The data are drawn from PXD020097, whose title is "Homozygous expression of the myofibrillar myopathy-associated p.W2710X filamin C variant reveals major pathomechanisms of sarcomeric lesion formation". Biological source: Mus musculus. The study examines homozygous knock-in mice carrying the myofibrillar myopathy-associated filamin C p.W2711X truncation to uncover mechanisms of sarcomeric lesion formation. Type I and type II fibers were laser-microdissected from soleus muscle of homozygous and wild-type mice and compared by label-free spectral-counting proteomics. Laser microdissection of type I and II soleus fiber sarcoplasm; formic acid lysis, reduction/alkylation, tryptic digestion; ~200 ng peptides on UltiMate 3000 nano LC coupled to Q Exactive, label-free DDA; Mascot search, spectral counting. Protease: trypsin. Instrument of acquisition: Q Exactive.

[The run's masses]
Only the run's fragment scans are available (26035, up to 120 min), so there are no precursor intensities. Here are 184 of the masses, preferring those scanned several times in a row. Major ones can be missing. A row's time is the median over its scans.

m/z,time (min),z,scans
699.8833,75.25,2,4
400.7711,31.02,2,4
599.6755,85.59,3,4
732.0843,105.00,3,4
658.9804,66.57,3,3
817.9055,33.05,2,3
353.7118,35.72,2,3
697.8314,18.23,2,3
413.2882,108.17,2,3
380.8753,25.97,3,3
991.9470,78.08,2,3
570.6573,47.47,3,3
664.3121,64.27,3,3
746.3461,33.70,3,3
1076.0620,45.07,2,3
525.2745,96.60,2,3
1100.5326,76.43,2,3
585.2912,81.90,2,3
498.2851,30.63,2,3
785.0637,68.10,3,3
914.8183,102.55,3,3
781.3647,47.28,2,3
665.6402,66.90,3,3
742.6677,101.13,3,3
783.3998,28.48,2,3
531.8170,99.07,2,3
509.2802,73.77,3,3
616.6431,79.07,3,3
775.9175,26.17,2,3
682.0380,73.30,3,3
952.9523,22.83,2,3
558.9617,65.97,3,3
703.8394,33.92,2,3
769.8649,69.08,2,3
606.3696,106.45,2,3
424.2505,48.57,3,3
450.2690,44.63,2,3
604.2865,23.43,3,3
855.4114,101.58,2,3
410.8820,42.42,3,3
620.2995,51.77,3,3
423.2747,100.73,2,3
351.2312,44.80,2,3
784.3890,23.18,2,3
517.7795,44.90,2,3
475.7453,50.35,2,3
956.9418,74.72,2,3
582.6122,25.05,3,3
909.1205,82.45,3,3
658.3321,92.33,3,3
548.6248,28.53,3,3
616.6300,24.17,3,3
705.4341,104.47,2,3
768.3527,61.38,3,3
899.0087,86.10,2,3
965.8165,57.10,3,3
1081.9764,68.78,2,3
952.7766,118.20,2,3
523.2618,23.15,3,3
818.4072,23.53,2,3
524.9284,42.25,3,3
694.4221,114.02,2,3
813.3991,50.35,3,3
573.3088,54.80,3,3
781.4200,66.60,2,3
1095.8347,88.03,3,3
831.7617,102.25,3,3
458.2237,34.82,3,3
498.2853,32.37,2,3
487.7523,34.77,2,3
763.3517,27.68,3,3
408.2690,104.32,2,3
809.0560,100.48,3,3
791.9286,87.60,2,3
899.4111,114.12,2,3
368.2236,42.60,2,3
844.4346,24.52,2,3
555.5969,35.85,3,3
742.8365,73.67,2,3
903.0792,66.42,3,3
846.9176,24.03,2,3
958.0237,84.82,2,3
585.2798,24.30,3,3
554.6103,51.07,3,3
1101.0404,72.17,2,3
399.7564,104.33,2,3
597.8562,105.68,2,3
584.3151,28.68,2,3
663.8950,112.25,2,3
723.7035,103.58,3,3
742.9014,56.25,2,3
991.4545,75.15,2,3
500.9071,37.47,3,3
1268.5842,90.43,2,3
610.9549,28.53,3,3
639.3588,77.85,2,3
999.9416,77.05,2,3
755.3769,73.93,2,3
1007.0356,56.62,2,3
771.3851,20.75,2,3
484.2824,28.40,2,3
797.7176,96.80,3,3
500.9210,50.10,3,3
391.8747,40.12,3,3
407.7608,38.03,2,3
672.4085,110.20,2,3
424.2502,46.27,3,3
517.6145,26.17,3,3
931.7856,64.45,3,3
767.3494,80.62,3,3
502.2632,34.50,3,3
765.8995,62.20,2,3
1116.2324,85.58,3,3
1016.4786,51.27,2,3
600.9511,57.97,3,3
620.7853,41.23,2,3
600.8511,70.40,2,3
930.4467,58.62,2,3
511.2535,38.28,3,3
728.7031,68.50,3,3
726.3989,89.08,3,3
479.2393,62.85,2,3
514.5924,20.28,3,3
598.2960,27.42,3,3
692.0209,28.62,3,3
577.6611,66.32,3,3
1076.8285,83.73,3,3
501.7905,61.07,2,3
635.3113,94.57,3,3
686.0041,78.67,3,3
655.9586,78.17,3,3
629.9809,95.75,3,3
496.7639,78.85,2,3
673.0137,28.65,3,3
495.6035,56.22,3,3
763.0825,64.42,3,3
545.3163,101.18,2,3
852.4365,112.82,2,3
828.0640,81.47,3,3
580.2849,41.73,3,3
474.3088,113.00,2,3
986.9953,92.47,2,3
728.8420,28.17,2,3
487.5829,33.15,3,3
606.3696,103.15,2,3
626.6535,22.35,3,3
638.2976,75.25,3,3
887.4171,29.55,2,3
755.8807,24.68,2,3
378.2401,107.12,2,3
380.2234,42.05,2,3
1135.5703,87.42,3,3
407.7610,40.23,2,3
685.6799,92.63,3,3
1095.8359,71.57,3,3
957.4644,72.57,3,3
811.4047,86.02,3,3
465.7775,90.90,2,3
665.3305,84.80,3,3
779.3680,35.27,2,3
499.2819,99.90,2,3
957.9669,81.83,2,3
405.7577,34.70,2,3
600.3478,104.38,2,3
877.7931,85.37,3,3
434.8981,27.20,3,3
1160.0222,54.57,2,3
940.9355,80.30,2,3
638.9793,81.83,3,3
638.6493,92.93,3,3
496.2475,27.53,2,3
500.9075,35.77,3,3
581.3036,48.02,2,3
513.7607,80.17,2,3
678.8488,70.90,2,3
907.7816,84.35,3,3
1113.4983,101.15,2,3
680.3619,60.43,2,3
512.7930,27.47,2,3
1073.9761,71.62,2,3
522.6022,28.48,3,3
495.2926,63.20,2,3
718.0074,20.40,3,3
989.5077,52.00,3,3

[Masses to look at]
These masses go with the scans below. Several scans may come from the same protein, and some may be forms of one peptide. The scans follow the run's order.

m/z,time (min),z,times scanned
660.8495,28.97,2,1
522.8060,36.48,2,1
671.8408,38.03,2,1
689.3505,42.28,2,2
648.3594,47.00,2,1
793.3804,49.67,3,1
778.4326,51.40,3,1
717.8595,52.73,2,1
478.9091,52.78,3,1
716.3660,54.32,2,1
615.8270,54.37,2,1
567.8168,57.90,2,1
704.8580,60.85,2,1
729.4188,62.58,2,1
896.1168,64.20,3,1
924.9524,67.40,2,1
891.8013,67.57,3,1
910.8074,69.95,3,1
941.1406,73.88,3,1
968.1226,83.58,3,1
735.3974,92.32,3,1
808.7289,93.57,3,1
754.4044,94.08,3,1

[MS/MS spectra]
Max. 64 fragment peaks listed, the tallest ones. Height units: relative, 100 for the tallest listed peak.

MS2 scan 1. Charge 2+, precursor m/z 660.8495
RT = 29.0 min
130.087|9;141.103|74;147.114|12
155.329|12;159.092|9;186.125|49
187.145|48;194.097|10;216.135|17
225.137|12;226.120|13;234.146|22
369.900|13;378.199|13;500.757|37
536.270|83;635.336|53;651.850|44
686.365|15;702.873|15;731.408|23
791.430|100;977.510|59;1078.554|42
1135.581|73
Peptide candidates:
- [Carbamidomethyl]-KGTWGVVSAGSSK (prob. 85%)
Source protein: Titin (Ttn, A2ASS6)
Fragment assignments:
147.114  y1
234.146  y2
378.199  y4
536.270  y6
635.336  y7
791.430  y9
977.510  y10
1078.554  y11
1135.581  y12
186.125  b1
686.365  b6
130.087  y1-NH3
216.135  y2-H2O
225.137  b2-H2O
226.120  b2-NH3
651.850  parent-H2O++
159.092  imm. W

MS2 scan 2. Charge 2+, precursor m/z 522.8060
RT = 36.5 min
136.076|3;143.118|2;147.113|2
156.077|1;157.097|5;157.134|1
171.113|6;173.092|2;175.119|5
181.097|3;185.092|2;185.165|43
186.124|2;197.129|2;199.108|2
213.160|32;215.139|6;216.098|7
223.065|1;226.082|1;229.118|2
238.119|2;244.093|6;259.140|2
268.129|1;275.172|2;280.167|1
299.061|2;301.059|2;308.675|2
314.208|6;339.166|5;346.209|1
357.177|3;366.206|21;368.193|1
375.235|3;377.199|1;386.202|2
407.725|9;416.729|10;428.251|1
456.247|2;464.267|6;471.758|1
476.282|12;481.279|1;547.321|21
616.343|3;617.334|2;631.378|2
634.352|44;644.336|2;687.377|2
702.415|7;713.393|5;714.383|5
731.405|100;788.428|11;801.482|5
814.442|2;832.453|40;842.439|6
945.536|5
Peptide candidates:
- VLTPSATVTR (prob. 99%)
Source protein: Titin (Ttn, A2ASS6)
Fragment assignments:
175.119  y1
375.235  y3
476.282  y4
547.321  y5
634.352  y6
731.405  y7
366.206  y7++
832.453  y8
416.729  y8++
945.536  y9
213.160  b2
314.208  b3
259.140  y2-NH3
616.343  y6-H2O
308.675  y6-H2O++
713.393  y7-H2O
714.383  y7-NH3
814.442  y8-H2O
407.725  y8-H2O++
464.267  y9-H2O++
185.165  a2
157.097  int(PS-CO)
171.113  int(TP-CO)
173.092  int(AT)
181.097  int(TP-H2O)
185.092  int(PS)
197.129  int(LT-H2O)
199.108  int(TP)
215.139  int(LT)
357.177  int(TPSA)
456.247  int(PSATV)

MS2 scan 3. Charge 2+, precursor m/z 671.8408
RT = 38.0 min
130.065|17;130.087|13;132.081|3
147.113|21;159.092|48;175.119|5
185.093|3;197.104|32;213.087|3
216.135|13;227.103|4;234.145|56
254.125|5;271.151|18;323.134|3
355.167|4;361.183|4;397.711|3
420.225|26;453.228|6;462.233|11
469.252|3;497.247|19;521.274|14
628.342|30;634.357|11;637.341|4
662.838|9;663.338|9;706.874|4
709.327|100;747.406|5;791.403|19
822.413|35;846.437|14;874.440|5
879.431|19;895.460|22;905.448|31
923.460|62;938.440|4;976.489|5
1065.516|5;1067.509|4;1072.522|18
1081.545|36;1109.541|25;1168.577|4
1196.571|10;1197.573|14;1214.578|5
Peptide candidates:
- [Carbamidomethyl]-GRPEPDITWSK (prob. 70%)
Source protein: Titin (Ttn, A2ASS6), if the peptide is right
Fragment assignments:
147.113  y1
234.145  y2
420.225  y3
521.274  y4
634.357  y5
846.437  y7
1072.522  y9
271.151  b2
497.247  b4
709.327  b6
355.167  b6++
822.413  b7
923.460  b8
462.233  b8++
1109.541  b9
1196.571  b10
130.087  y1-NH3
216.135  y2-H2O
254.125  b2-NH3
905.448  b8-H2O
453.228  b8-H2O++
469.252  a4
895.460  a8
1081.545  a9
1168.577  a10
662.838  parent-H2O++
185.093  int(PD-CO)
213.087  int(PD)
227.103  int(PE)
159.092  imm. W
663.338  parent-H2O++ isotope
1197.573  b10 isotope

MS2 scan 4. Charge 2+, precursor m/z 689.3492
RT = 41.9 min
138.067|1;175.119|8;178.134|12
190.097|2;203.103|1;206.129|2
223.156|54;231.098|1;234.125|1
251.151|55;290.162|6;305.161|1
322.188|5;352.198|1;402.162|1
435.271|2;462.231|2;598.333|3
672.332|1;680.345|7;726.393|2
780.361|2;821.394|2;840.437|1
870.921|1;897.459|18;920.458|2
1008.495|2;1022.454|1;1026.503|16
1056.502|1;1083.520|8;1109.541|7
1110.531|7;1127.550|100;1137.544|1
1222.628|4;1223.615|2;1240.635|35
Peptide candidates:
- HLTEGNQYLFR (prob. 99%)
Source protein: Titin (Ttn, A2ASS6)
Fragment assignments:
175.119  y1
322.188  y2
435.271  y3
598.333  y4
726.393  y5
840.437  y6
897.459  y7
1026.503  y8
1127.550  y9
1240.635  y10
251.151  b2
352.198  b3
780.361  b7
1056.502  b9
305.161  y2-NH3
1008.495  y8-H2O
1109.541  y9-H2O
1110.531  y9-NH3
1222.628  y10-H2O
1223.615  y10-NH3
223.156  a2
680.345  parent-H2O++
203.103  int(TE-CO)
231.098  int(TE)
402.162  int(TEGN)

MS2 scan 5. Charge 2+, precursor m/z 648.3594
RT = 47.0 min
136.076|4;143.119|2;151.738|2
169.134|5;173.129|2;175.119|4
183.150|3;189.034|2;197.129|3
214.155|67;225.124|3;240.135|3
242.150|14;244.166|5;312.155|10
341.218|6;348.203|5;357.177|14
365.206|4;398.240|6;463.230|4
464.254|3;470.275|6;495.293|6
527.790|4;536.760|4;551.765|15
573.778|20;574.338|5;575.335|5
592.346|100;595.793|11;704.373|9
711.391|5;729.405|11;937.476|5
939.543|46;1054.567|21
Peptide candidates:
- [Carbamidomethyl]-ALDPLHPPGPPK (prob. 65%)
Source protein: Titin (Ttn, A2ASS6), if the peptide is right
Fragment assignments:
244.166  y2
341.218  y3
398.240  y4
495.293  y5
592.346  y6
729.405  y7
365.206  y7++
939.543  y9
470.275  y9++
1054.567  y10
527.790  y10++
242.150  b2
357.177  b3
704.373  b6
214.155  a2
348.203  int(PLH)
463.230  int(DPLH)

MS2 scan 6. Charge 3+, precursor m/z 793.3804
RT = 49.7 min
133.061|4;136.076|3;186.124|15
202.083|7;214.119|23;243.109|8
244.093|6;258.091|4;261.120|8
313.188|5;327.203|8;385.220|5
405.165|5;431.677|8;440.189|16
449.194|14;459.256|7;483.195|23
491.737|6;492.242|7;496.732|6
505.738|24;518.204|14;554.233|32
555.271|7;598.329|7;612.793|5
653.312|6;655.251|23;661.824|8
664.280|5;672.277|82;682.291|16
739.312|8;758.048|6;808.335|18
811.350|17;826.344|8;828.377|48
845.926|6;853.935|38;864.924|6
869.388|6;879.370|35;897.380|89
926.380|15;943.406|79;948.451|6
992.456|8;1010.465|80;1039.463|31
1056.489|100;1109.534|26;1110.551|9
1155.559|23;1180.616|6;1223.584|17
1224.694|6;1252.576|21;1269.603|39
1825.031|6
Peptide candidates:
- NSSGHAQGSAIVNVLDRPGPC[Carbamidomethyl]QN (prob. 99%)
Source protein: Titin (Ttn, A2ASS6)
Fragment assignments:
133.061  y1
261.120  y2
518.204  y4
672.277  y6
828.377  y7
943.406  y8
1056.489  y9
1155.559  y10
1269.603  y11
202.083  b2
483.195  b5
554.233  b6
682.291  b7
739.312  b8
826.344  b9
897.380  b10
449.194  b10++
1010.465  b11
505.738  b11++
1109.534  b12
555.271  b12++
1223.584  b13
661.824  b14++
853.935  b17++
243.109  y2-H2O
244.093  y2-NH3
655.251  y6-NH3
811.350  y7-NH3
926.380  y8-NH3
1039.463  y9-NH3
1252.576  y11-NH3
664.280  b7-H2O
808.335  b9-H2O
405.165  b9-NH3++
879.370  b10-H2O
440.189  b10-H2O++
992.456  b11-H2O
496.732  b11-H2O++
653.312  b14-NH3++
869.388  a10
186.124  int(VN-CO)
214.119  int(VN)
258.091  int(PC[Carbamidomethyl])
313.188  int(VNV)
327.203  int(IVN)
385.220  int(LDR)

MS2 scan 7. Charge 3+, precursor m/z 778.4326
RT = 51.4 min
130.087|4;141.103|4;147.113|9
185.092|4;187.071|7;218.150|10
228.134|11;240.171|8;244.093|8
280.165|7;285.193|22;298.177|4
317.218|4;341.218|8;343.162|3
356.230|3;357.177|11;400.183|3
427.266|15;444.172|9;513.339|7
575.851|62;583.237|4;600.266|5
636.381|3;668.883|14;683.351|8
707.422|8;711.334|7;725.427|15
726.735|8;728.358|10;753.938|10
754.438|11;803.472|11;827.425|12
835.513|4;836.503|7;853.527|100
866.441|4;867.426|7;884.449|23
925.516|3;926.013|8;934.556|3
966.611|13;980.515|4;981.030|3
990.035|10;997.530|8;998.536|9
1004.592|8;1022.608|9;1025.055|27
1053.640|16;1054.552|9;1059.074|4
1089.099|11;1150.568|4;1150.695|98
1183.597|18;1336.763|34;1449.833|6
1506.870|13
Peptide candidates:
- [Carbamidomethyl]-VKAENEVGIGEPSLPSRPVVAK (prob. 90%)
Source protein: Titin (Ttn, A2ASS6)
Fragment assignments:
147.113  y1
218.150  y2
317.218  y3
513.339  y5
853.527  y8
427.266  y8++
966.611  y9
1053.640  y10
1150.695  y11
575.851  y11++
1336.763  y13
668.883  y13++
1449.833  y14
725.427  y14++
1506.870  y15
753.938  y15++
803.472  y16++
1025.055  y20++
1089.099  y21++
285.193  b2
356.230  b3
728.358  b6
827.425  b7
884.449  b8
997.530  b9
1054.552  b10
1183.597  b11
130.087  y1-NH3
835.513  y8-H2O
836.503  y8-NH3
981.030  y19-NH3++
711.334  b6-NH3
866.441  b8-H2O
867.426  b8-NH3
980.515  b9-NH3
185.092  int(PS)
187.071  int(GE)
228.134  int(GIG)
244.093  int(EN)
280.165  int(PSL-H2O)
298.177  int(PSL)
343.162  int(NEV)
357.177  int(GIGE)
400.183  int(NEVG)
444.172  int(AENE)
636.381  int(PSRPVV)
754.438  y15++ isotope
998.536  b9 isotope

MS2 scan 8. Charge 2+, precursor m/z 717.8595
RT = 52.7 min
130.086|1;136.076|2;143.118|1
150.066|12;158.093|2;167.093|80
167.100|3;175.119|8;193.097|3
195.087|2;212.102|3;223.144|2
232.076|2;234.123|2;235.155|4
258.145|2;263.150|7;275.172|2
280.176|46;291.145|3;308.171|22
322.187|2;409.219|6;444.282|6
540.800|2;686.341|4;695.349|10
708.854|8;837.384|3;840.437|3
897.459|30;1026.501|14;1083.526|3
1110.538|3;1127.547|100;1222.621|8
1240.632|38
Compared with scan 4, this peptide measures about 57.02 Da heavier. The peaks in common include that scan's y1, y2, y6, y7, y8, y9 and y10. Moved by the same mass: that scan's b2 to 308.171, b3 to 409.219, b7 to 837.384.
Peptide candidates:
- H[Carbamidomethyl]LTEGNQYLFR (prob. 60%)
- [Carbamidomethyl]-HLTEGNQYLFR (prob. 30%)
Source protein: Titin (Ttn, A2ASS6)
Fragment assignments, taking the likeliest candidate:
175.119  y1
322.187  y2
840.437  y6
897.459  y7
1026.501  y8
1127.547  y9
1240.632  y10
308.171  b2
409.219  b3
837.384  b7
158.093  y1-NH3
1222.621  y10-H2O
167.093  a1
280.176  a2
708.854  parent-H2O++
136.076  imm. Y

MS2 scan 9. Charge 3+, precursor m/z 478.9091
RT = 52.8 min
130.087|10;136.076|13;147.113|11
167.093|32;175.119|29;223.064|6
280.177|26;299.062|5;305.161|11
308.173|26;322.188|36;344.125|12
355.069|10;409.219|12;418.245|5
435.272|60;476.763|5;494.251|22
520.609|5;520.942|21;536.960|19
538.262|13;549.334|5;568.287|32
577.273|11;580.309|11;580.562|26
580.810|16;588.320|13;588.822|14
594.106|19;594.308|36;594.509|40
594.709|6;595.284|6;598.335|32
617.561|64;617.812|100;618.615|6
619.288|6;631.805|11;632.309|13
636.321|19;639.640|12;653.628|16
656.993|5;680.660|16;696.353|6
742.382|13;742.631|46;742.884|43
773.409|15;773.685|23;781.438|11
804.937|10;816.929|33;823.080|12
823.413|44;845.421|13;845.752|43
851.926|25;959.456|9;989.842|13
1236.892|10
Peptide candidates:
- [Carbamidomethyl]-HLTEGNQYLFR (prob. 40%)
- H[Carbamidomethyl]LTEGNQYLFR (prob. 30%)
Source protein: Titin (Ttn, A2ASS6), if the peptide is right
Fragment assignments, taking the likeliest candidate:
175.119  y1
322.188  y2
435.272  y3
598.335  y4
308.173  b2
409.219  b3
538.262  b4
595.284  b5
305.161  y2-NH3
418.245  y3-NH3
823.413  y6-NH3
577.273  b5-H2O
167.093  a1
280.177  a2
136.076  imm. Y

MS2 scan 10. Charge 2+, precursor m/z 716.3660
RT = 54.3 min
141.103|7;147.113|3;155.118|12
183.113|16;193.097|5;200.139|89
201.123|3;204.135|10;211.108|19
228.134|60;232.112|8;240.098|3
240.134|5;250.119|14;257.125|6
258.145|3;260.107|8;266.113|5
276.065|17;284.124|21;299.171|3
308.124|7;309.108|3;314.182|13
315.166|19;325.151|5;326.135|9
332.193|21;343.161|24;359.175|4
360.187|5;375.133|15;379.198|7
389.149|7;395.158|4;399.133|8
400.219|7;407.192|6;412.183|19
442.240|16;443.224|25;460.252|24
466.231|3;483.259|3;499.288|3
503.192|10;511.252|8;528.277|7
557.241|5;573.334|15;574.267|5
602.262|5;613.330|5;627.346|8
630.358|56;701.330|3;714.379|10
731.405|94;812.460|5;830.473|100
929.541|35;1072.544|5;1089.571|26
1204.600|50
Peptide candidates:
- NLDC[Carbamidomethyl]VVTGLQQGK (prob. 99%)
Source protein: Titin (Ttn, A2ASS6)
Fragment assignments:
147.113  y1
204.135  y2
332.193  y3
460.252  y4
573.334  y5
630.358  y6
731.405  y7
830.473  y8
929.541  y9
1089.571  y10
1204.600  y11
228.134  b2
343.161  b3
503.192  b4
602.262  b5
701.330  b6
314.182  y3-H2O
442.240  y4-H2O
443.224  y4-NH3
613.330  y6-NH3
714.379  y7-NH3
812.460  y8-H2O
1072.544  y10-NH3
211.108  b2-NH3
325.151  b3-H2O
326.135  b3-NH3
200.139  a2
315.166  a3
574.267  a5
183.113  int(VT-H2O)
201.123  int(VT)
232.112  int(C[Carbamidomethyl]V-CO)
240.134  int(VTG-H2O)
257.125  int(QQ)
258.145  int(VTG)
260.107  int(C[Carbamidomethyl]V)
276.065  int(DC[Carbamidomethyl])
299.171  int(GLQ)
359.175  int(C[Carbamidomethyl]VV)
375.133  int(DC[Carbamidomethyl]V)
389.149  int(LDC[Carbamidomethyl])
400.219  int(TGLQ)

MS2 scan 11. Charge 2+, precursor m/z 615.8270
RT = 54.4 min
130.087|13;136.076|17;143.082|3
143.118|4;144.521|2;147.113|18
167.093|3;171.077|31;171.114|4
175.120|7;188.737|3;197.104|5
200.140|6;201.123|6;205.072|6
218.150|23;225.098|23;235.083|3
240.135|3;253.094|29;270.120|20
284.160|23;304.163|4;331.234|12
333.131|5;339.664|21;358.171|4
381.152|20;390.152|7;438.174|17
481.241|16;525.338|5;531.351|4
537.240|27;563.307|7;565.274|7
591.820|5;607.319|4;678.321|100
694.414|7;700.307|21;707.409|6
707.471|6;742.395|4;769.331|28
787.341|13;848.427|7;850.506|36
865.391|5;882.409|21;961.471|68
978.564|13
Peptide candidates:
- [Formyl]-SHQGVYSLLAK (prob. 90%)
Source protein: Titin (Ttn, A2ASS6)
Fragment assignments:
147.113  y1
218.150  y2
331.234  y3
531.351  y5
694.414  y6
850.506  y8
978.564  y9
253.094  b2
381.152  b3
438.174  b4
537.240  b5
700.307  b6
787.341  b7
130.087  y1-NH3
200.140  y2-H2O
201.123  y2-NH3
235.083  b2-H2O
769.331  b7-H2O
882.409  b8-H2O
225.098  a2
607.319  parent-NH3++
136.076  imm. Y

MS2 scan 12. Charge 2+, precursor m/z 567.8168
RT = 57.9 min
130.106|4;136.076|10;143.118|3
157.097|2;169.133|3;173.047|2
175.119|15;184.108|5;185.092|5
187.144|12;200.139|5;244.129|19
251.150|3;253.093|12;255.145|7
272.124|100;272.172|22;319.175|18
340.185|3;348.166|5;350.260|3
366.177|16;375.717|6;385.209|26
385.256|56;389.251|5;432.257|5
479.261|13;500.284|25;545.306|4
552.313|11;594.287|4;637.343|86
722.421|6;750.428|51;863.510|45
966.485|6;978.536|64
Peptide candidates:
- [Carbamidomethyl]-VDLIHDLPR (prob. 90%)
Source protein: Titin (Ttn, A2ASS6)
Fragment assignments:
175.119  y1
272.172  y2
385.256  y3
500.284  y4
637.343  y5
319.175  y5++
750.428  y6
375.717  y6++
863.510  y7
432.257  y7++
978.536  y8
157.097  b1
272.124  b2
385.209  b3
255.145  y2-NH3
244.129  a2
251.150  int(IH)
253.093  int(HD)
366.177  int(IHD)
479.261  int(DLIH)

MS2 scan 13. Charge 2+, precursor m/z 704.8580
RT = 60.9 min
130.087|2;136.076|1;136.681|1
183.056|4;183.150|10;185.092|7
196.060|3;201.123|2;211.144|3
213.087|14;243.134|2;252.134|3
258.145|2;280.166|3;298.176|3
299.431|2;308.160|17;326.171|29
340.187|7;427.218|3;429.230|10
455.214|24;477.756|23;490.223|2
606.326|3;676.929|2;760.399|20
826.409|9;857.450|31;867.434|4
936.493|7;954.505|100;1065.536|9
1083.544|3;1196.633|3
Peptide candidates:
- DPIEPPGPPTNFK (prob. 99%)
Source protein: Titin (Ttn, A2ASS6)
Fragment assignments:
606.326  y5
760.399  y7
857.450  y8
429.230  y8++
954.505  y9
477.756  y9++
1083.544  y10
1196.633  y11
213.087  b2
326.171  b3
455.214  b4
130.087  y1-NH3
936.493  y9-H2O
1065.536  y10-H2O
308.160  b3-H2O
185.092  a2
298.176  a3
427.218  a4
183.150  int(PI-CO)
211.144  int(PI)
243.134  int(IE)
252.134  int(PPG)
340.187  int(PIE)

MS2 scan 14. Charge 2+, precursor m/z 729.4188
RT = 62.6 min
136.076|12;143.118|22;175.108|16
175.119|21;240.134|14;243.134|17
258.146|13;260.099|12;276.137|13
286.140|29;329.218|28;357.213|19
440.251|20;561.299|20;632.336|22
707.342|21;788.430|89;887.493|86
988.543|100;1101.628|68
Peptide candidates:
- LSGVLTVK[Formyl]AGDTIR (prob. 90%)
Source protein: Titin (Ttn, A2ASS6)
Fragment assignments:
175.119  y1
561.299  y5
632.336  y6
788.430  y7
887.493  y8
988.543  y9
1101.628  y10
258.146  b3
357.213  b4
240.134  b3-H2O
329.218  a4

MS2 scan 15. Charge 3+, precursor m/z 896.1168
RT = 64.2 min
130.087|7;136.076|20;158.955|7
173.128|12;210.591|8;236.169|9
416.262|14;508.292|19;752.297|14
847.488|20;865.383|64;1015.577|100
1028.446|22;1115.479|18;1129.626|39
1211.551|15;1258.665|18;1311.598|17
Peptide candidates:
- NAAHEDGGIYSLTVENPAGTK[Formyl]TVSVK (prob. 40%)
Source protein: Titin (Ttn, A2ASS6), if the peptide is right
Fragment assignments:
847.488  y8
1015.577  y10
508.292  y10++
1129.626  y11
1258.665  y12
752.297  b8
865.383  b9
1028.446  b10
1115.479  b11
130.087  y1-NH3
1211.551  b12-NH3
1311.598  b13-H2O
136.076  imm. Y

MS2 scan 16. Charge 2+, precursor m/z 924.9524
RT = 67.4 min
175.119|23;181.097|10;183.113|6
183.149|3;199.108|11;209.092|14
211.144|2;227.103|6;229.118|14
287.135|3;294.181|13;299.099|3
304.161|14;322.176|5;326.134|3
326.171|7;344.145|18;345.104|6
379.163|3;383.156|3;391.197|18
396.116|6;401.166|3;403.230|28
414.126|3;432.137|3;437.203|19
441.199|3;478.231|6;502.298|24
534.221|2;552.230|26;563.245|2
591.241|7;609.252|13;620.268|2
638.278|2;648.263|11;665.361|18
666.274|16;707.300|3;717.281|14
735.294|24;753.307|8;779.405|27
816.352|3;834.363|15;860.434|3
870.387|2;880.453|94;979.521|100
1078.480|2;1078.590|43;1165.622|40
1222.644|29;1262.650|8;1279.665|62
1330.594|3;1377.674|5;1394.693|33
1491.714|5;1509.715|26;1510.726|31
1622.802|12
Peptide candidates:
- EPLDDGGSVVTNYVVER (prob. 99%)
Source protein: Titin (Ttn, A2ASS6)
Fragment assignments:
175.119  y1
304.161  y2
403.230  y3
502.298  y4
665.361  y5
779.405  y6
880.453  y7
979.521  y8
1078.590  y9
1165.622  y10
1222.644  y11
1279.665  y12
1394.693  y13
1509.715  y14
1622.802  y15
860.434  y16++
227.103  b2
870.387  b9
287.135  y2-NH3
1377.674  y13-NH3
1491.714  y14-H2O
209.092  b2-H2O
322.176  b3-H2O
437.203  b4-H2O
552.230  b5-H2O
609.252  b6-H2O
666.274  b7-H2O
753.307  b8-H2O
199.108  a2
183.149  int(PL-CO)
211.144  int(PL)
229.118  int(LD)
326.171  int(PLD)
344.145  int(LDD)
345.104  int(DDGG)
379.163  int(TNY)
401.166  int(LDDG)
441.199  int(PLDD)
478.231  int(VTNY)
1510.726  y14 isotope

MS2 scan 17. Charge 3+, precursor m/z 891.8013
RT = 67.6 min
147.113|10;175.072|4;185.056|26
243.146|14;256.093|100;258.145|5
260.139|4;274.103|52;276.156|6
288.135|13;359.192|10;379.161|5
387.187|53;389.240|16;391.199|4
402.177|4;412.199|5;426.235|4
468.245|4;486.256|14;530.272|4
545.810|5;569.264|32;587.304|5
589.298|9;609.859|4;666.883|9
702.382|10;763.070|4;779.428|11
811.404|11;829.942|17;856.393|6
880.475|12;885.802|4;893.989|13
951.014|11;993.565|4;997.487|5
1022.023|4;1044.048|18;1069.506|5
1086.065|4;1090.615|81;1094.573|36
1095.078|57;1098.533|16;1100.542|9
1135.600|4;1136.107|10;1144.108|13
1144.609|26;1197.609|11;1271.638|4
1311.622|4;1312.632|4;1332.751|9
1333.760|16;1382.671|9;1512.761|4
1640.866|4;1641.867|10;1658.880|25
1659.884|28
Peptide candidates:
- DSALVTWNKPNDGGKPITNYILEK (prob. 99%)
Source protein: Titin (Ttn, A2ASS6)
Fragment assignments:
147.113  y1
276.156  y2
389.240  y3
779.428  y6
880.475  y7
993.565  y8
1090.615  y9
545.810  y9++
609.859  y10++
1332.751  y12
666.883  y12++
1658.880  y15
829.942  y15++
893.989  y16++
951.014  y17++
1044.048  y18++
1094.573  y19++
1144.108  y20++
274.103  b3
387.187  b4
486.256  b5
587.304  b6
258.145  y2-H2O
1640.866  y15-H2O
1086.065  y19-NH3++
1135.600  y20-NH3++
185.056  b2-H2O
256.093  b3-H2O
468.245  b5-H2O
175.072  a2
359.192  a4
885.802  parent-H2O+++
243.146  int(NK)
260.139  int(TW-CO)
288.135  int(TW)
379.161  int(TNY)
391.199  int(NYI)
402.177  int(TWN)
426.235  int(PITN)
530.272  int(TWNK)
569.264  int(PNDGGK)
589.298  int(PITNY)
702.382  int(PITNYI)
1095.078  y19++ isotope
1136.107  y20-NH3++ isotope
1144.609  y20++ isotope
1659.884  y15 isotope

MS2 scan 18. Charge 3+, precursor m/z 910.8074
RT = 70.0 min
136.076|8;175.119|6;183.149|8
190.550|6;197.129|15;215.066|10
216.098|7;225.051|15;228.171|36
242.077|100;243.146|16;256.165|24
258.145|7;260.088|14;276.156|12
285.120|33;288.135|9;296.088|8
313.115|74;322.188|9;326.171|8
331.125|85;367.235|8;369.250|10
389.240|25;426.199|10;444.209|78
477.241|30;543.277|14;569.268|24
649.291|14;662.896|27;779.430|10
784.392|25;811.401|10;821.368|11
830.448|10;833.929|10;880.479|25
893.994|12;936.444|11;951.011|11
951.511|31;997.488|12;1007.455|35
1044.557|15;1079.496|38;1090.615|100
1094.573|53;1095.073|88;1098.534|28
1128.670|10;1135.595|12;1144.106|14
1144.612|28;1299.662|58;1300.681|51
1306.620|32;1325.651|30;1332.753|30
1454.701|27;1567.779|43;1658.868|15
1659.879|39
Against scan 17, the neutral mass is about 57.02 Da heavier. The peaks in common include scan 17's y7, y9, y12, y15, y16++, y17++, y19++ and y20++. Moved by the same mass: that scan's b3 to 331.125, b4 to 444.209, b5 to 543.277.
Peptide candidates:
- [Carbamidomethyl]-DSALVTWNKPNDGGKPITNYILEK (prob. 70%)
Source protein: Titin (Ttn, A2ASS6), if the peptide is right
Fragment assignments:
276.156  y2
389.240  y3
779.430  y6
880.479  y7
1090.615  y9
1332.753  y12
1658.868  y15
893.994  y16++
951.011  y17++
1094.573  y19++
1144.106  y20++
260.088  b2
331.125  b3
444.209  b4
543.277  b5
258.145  y2-H2O
1135.595  y20-NH3++
242.077  b2-H2O
313.115  b3-H2O
426.199  b4-H2O
216.098  int(TN)
243.146  int(NK)
288.135  int(TW)
569.268  int(PNDGGK)
136.076  imm. Y
1095.073  y19++ isotope
1144.612  y20++ isotope

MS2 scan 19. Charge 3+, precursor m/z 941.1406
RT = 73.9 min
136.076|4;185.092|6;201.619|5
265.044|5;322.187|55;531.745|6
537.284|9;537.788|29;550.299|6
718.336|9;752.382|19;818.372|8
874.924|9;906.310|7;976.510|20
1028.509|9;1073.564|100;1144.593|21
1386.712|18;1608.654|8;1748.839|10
Peptide candidates:
- PSFC[Carbamidomethyl]TKPITC[Carbamidomethyl]KDELAPPTLDLDFR (prob. 90%)
Source protein: Titin (Ttn, A2ASS6)
Fragment assignments:
322.187  y2
550.299  y4
976.510  y8
1073.564  y9
537.284  y9++
1144.593  y10
1386.712  y12
185.092  b2
818.372  b7
718.336  b12++
1748.839  b15
874.924  b15++

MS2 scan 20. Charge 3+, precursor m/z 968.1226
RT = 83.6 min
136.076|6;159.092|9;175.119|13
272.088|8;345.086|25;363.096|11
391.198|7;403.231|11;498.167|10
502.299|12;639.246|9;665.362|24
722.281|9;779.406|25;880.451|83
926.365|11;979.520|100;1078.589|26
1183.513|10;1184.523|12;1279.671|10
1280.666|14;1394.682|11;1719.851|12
Compared with scan 16, the neutral mass is about 1053.46 Da heavier. Recurring here: scan 16's y4, y5, y6, y7, y8, y9, y12 and y13.
Peptide candidates:
- DSC[Carbamidomethyl]YLTWKEPLDDGGSVVTNYVVER (prob. 99%)
Source protein: Titin (Ttn, A2ASS6)
Fragment assignments:
175.119  y1
403.231  y3
502.299  y4
665.362  y5
779.406  y6
880.451  y7
979.520  y8
1078.589  y9
1279.671  y12
1394.682  y13
1719.851  y16
363.096  b3
639.246  b5
926.365  b7
1183.513  b9
345.086  b3-H2O
722.281  b6-H2O
136.076  imm. Y
159.092  imm. W
1184.523  b9 isotope
1280.666  y12 isotope

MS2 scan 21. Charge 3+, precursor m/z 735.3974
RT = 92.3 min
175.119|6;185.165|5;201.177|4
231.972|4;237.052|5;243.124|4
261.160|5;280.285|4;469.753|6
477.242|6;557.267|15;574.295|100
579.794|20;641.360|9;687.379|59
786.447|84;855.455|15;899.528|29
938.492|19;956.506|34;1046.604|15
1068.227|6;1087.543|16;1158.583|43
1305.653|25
Peptide candidates:
- KGQVDLVDTMAFLVIPNSTR (prob. 99%)
Source protein: Titin (Ttn, A2ASS6)
Fragment assignments:
175.119  y1
477.242  y4
574.295  y5
687.379  y6
786.447  y7
899.528  y8
1046.604  y9
641.360  b6
855.455  b8
956.506  b9
1087.543  b10
1158.583  b11
579.794  b11++
1305.653  b12
557.267  y5-NH3
938.492  b9-H2O
469.753  b9-H2O++
261.160  int(FL)

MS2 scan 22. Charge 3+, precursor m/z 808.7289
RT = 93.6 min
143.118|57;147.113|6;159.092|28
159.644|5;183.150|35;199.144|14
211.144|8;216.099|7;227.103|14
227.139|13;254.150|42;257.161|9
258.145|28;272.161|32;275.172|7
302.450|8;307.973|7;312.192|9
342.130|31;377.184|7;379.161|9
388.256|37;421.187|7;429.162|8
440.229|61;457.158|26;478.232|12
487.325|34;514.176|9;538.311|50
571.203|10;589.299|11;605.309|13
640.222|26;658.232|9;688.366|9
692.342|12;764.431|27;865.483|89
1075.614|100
Peptide candidates:
- [Carbamidomethyl]-LTWFSPEDDGGSPITNYVIQK (prob. 75%)
Source protein: Titin (Ttn, A2ASS6), if the peptide is right
Fragment assignments:
147.113  y1
275.172  y2
388.256  y3
487.325  y4
764.431  y6
865.483  y7
1075.614  y9
538.311  y9++
272.161  b2
605.309  b4
692.342  b5
257.161  y2-H2O
258.145  y2-NH3
254.150  b2-H2O
440.229  b3-H2O
143.118  a1
183.150  int(PI-CO)
211.144  int(PI)
216.099  int(TN)
227.103  int(PE)
312.192  int(PIT)
342.130  int(PED)
377.184  int(NYV)
379.161  int(TNY)
421.187  int(WFS)
429.162  int(SPED)
457.158  int(PEDD)
478.232  int(TNYV)
514.176  int(PEDDG)
571.203  int(PEDDGG)
589.299  int(PITNY)
688.366  int(PITNYV)
159.092  imm. W

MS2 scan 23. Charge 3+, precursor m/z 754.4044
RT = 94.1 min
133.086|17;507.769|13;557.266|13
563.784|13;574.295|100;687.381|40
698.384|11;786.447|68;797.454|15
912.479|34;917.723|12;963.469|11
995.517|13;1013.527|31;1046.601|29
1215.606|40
Peptide candidates:
- [Carbamidomethyl]-KGQVDLVDTMAFLVIPNSTR (prob. 20%)
- K[Carbamidomethyl]GQVDLVDTMAFLVIPNSTR (prob. 10%)
Source protein: Titin (Ttn, A2ASS6), if the peptide is right
Fragment assignments, taking the likeliest candidate:
574.295  y5
687.381  y6
786.447  y7
1046.601  y9
698.384  b6
797.454  b7
912.479  b8
1013.527  b9
1215.606  b11
557.266  y5-NH3
995.517  b9-H2O
563.784  b10-H2O++

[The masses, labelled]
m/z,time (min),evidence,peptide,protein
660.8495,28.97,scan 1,[Carbamidomethyl]-KGTWGVVSAGSSK,Ttn
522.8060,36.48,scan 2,VLTPSATVTR,Ttn
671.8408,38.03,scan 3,[Carbamidomethyl]-GRPEPDITWSK (uncertain),"Ttn, if the peptide is right"
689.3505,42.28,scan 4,HLTEGNQYLFR,Ttn
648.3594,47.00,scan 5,[Carbamidomethyl]-ALDPLHPPGPPK (uncertain),"Ttn, if the peptide is right"
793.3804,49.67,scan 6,NSSGHAQGSAIVNVLDRPGPC[Carbamidomethyl]QN,Ttn
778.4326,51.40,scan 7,[Carbamidomethyl]-VKAENEVGIGEPSLPSRPVVAK,Ttn
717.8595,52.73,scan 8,H[Carbamidomethyl]LTEGNQYLFR (site uncertain),Ttn
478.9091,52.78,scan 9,[Carbamidomethyl]-HLTEGNQYLFR (only a guess),"Ttn, if the peptide is right"
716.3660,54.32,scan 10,NLDC[Carbamidomethyl]VVTGLQQGK,Ttn
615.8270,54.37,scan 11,[Formyl]-SHQGVYSLLAK,Ttn
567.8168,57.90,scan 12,[Carbamidomethyl]-VDLIHDLPR,Ttn
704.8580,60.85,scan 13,DPIEPPGPPTNFK,Ttn
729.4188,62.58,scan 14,LSGVLTVK[Formyl]AGDTIR,Ttn
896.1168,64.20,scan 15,NAAHEDGGIYSLTVENPAGTK[Formyl]TVSVK (only a guess),"Ttn, if the peptide is right"
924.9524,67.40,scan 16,EPLDDGGSVVTNYVVER,Ttn
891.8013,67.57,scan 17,DSALVTWNKPNDGGKPITNYILEK,Ttn
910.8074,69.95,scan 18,[Carbamidomethyl]-DSALVTWNKPNDGGKPITNYILEK (uncertain),"Ttn, if the peptide is right"
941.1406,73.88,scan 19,PSFC[Carbamidomethyl]TKPITC[Carbamidomethyl]KDELAPPTLDLDFR,Ttn
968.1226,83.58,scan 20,DSC[Carbamidomethyl]YLTWKEPLDDGGSVVTNYVVER,Ttn
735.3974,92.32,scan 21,KGQVDLVDTMAFLVIPNSTR,Ttn
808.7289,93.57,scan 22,[Carbamidomethyl]-LTWFSPEDDGGSPITNYVIQK (uncertain),"Ttn, if the peptide is right"
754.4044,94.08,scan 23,[Carbamidomethyl]-KGQVDLVDTMAFLVIPNSTR (only a guess),"Ttn, if the peptide is right"

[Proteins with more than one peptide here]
- Scans 1, 2, 4, 6, 7, 8, 10, 11, 12, 13, 14, 16, 17, 19, 20 and 21: 15 peptides of Titin (Ttn, A2ASS6). These scans cover residues 18377-18387, 18591-18614, 18815-18838, 19113-19137, 19161-19171, 19253-19265, 19437-19449, 19744-19752, 19774-19796, 19996-20009, 20139-20148, 20259-20293 and 20440-20459 of its 35213 residues. Scans 3, 5, 9, 15, 18, 22 and 23 may belong here too.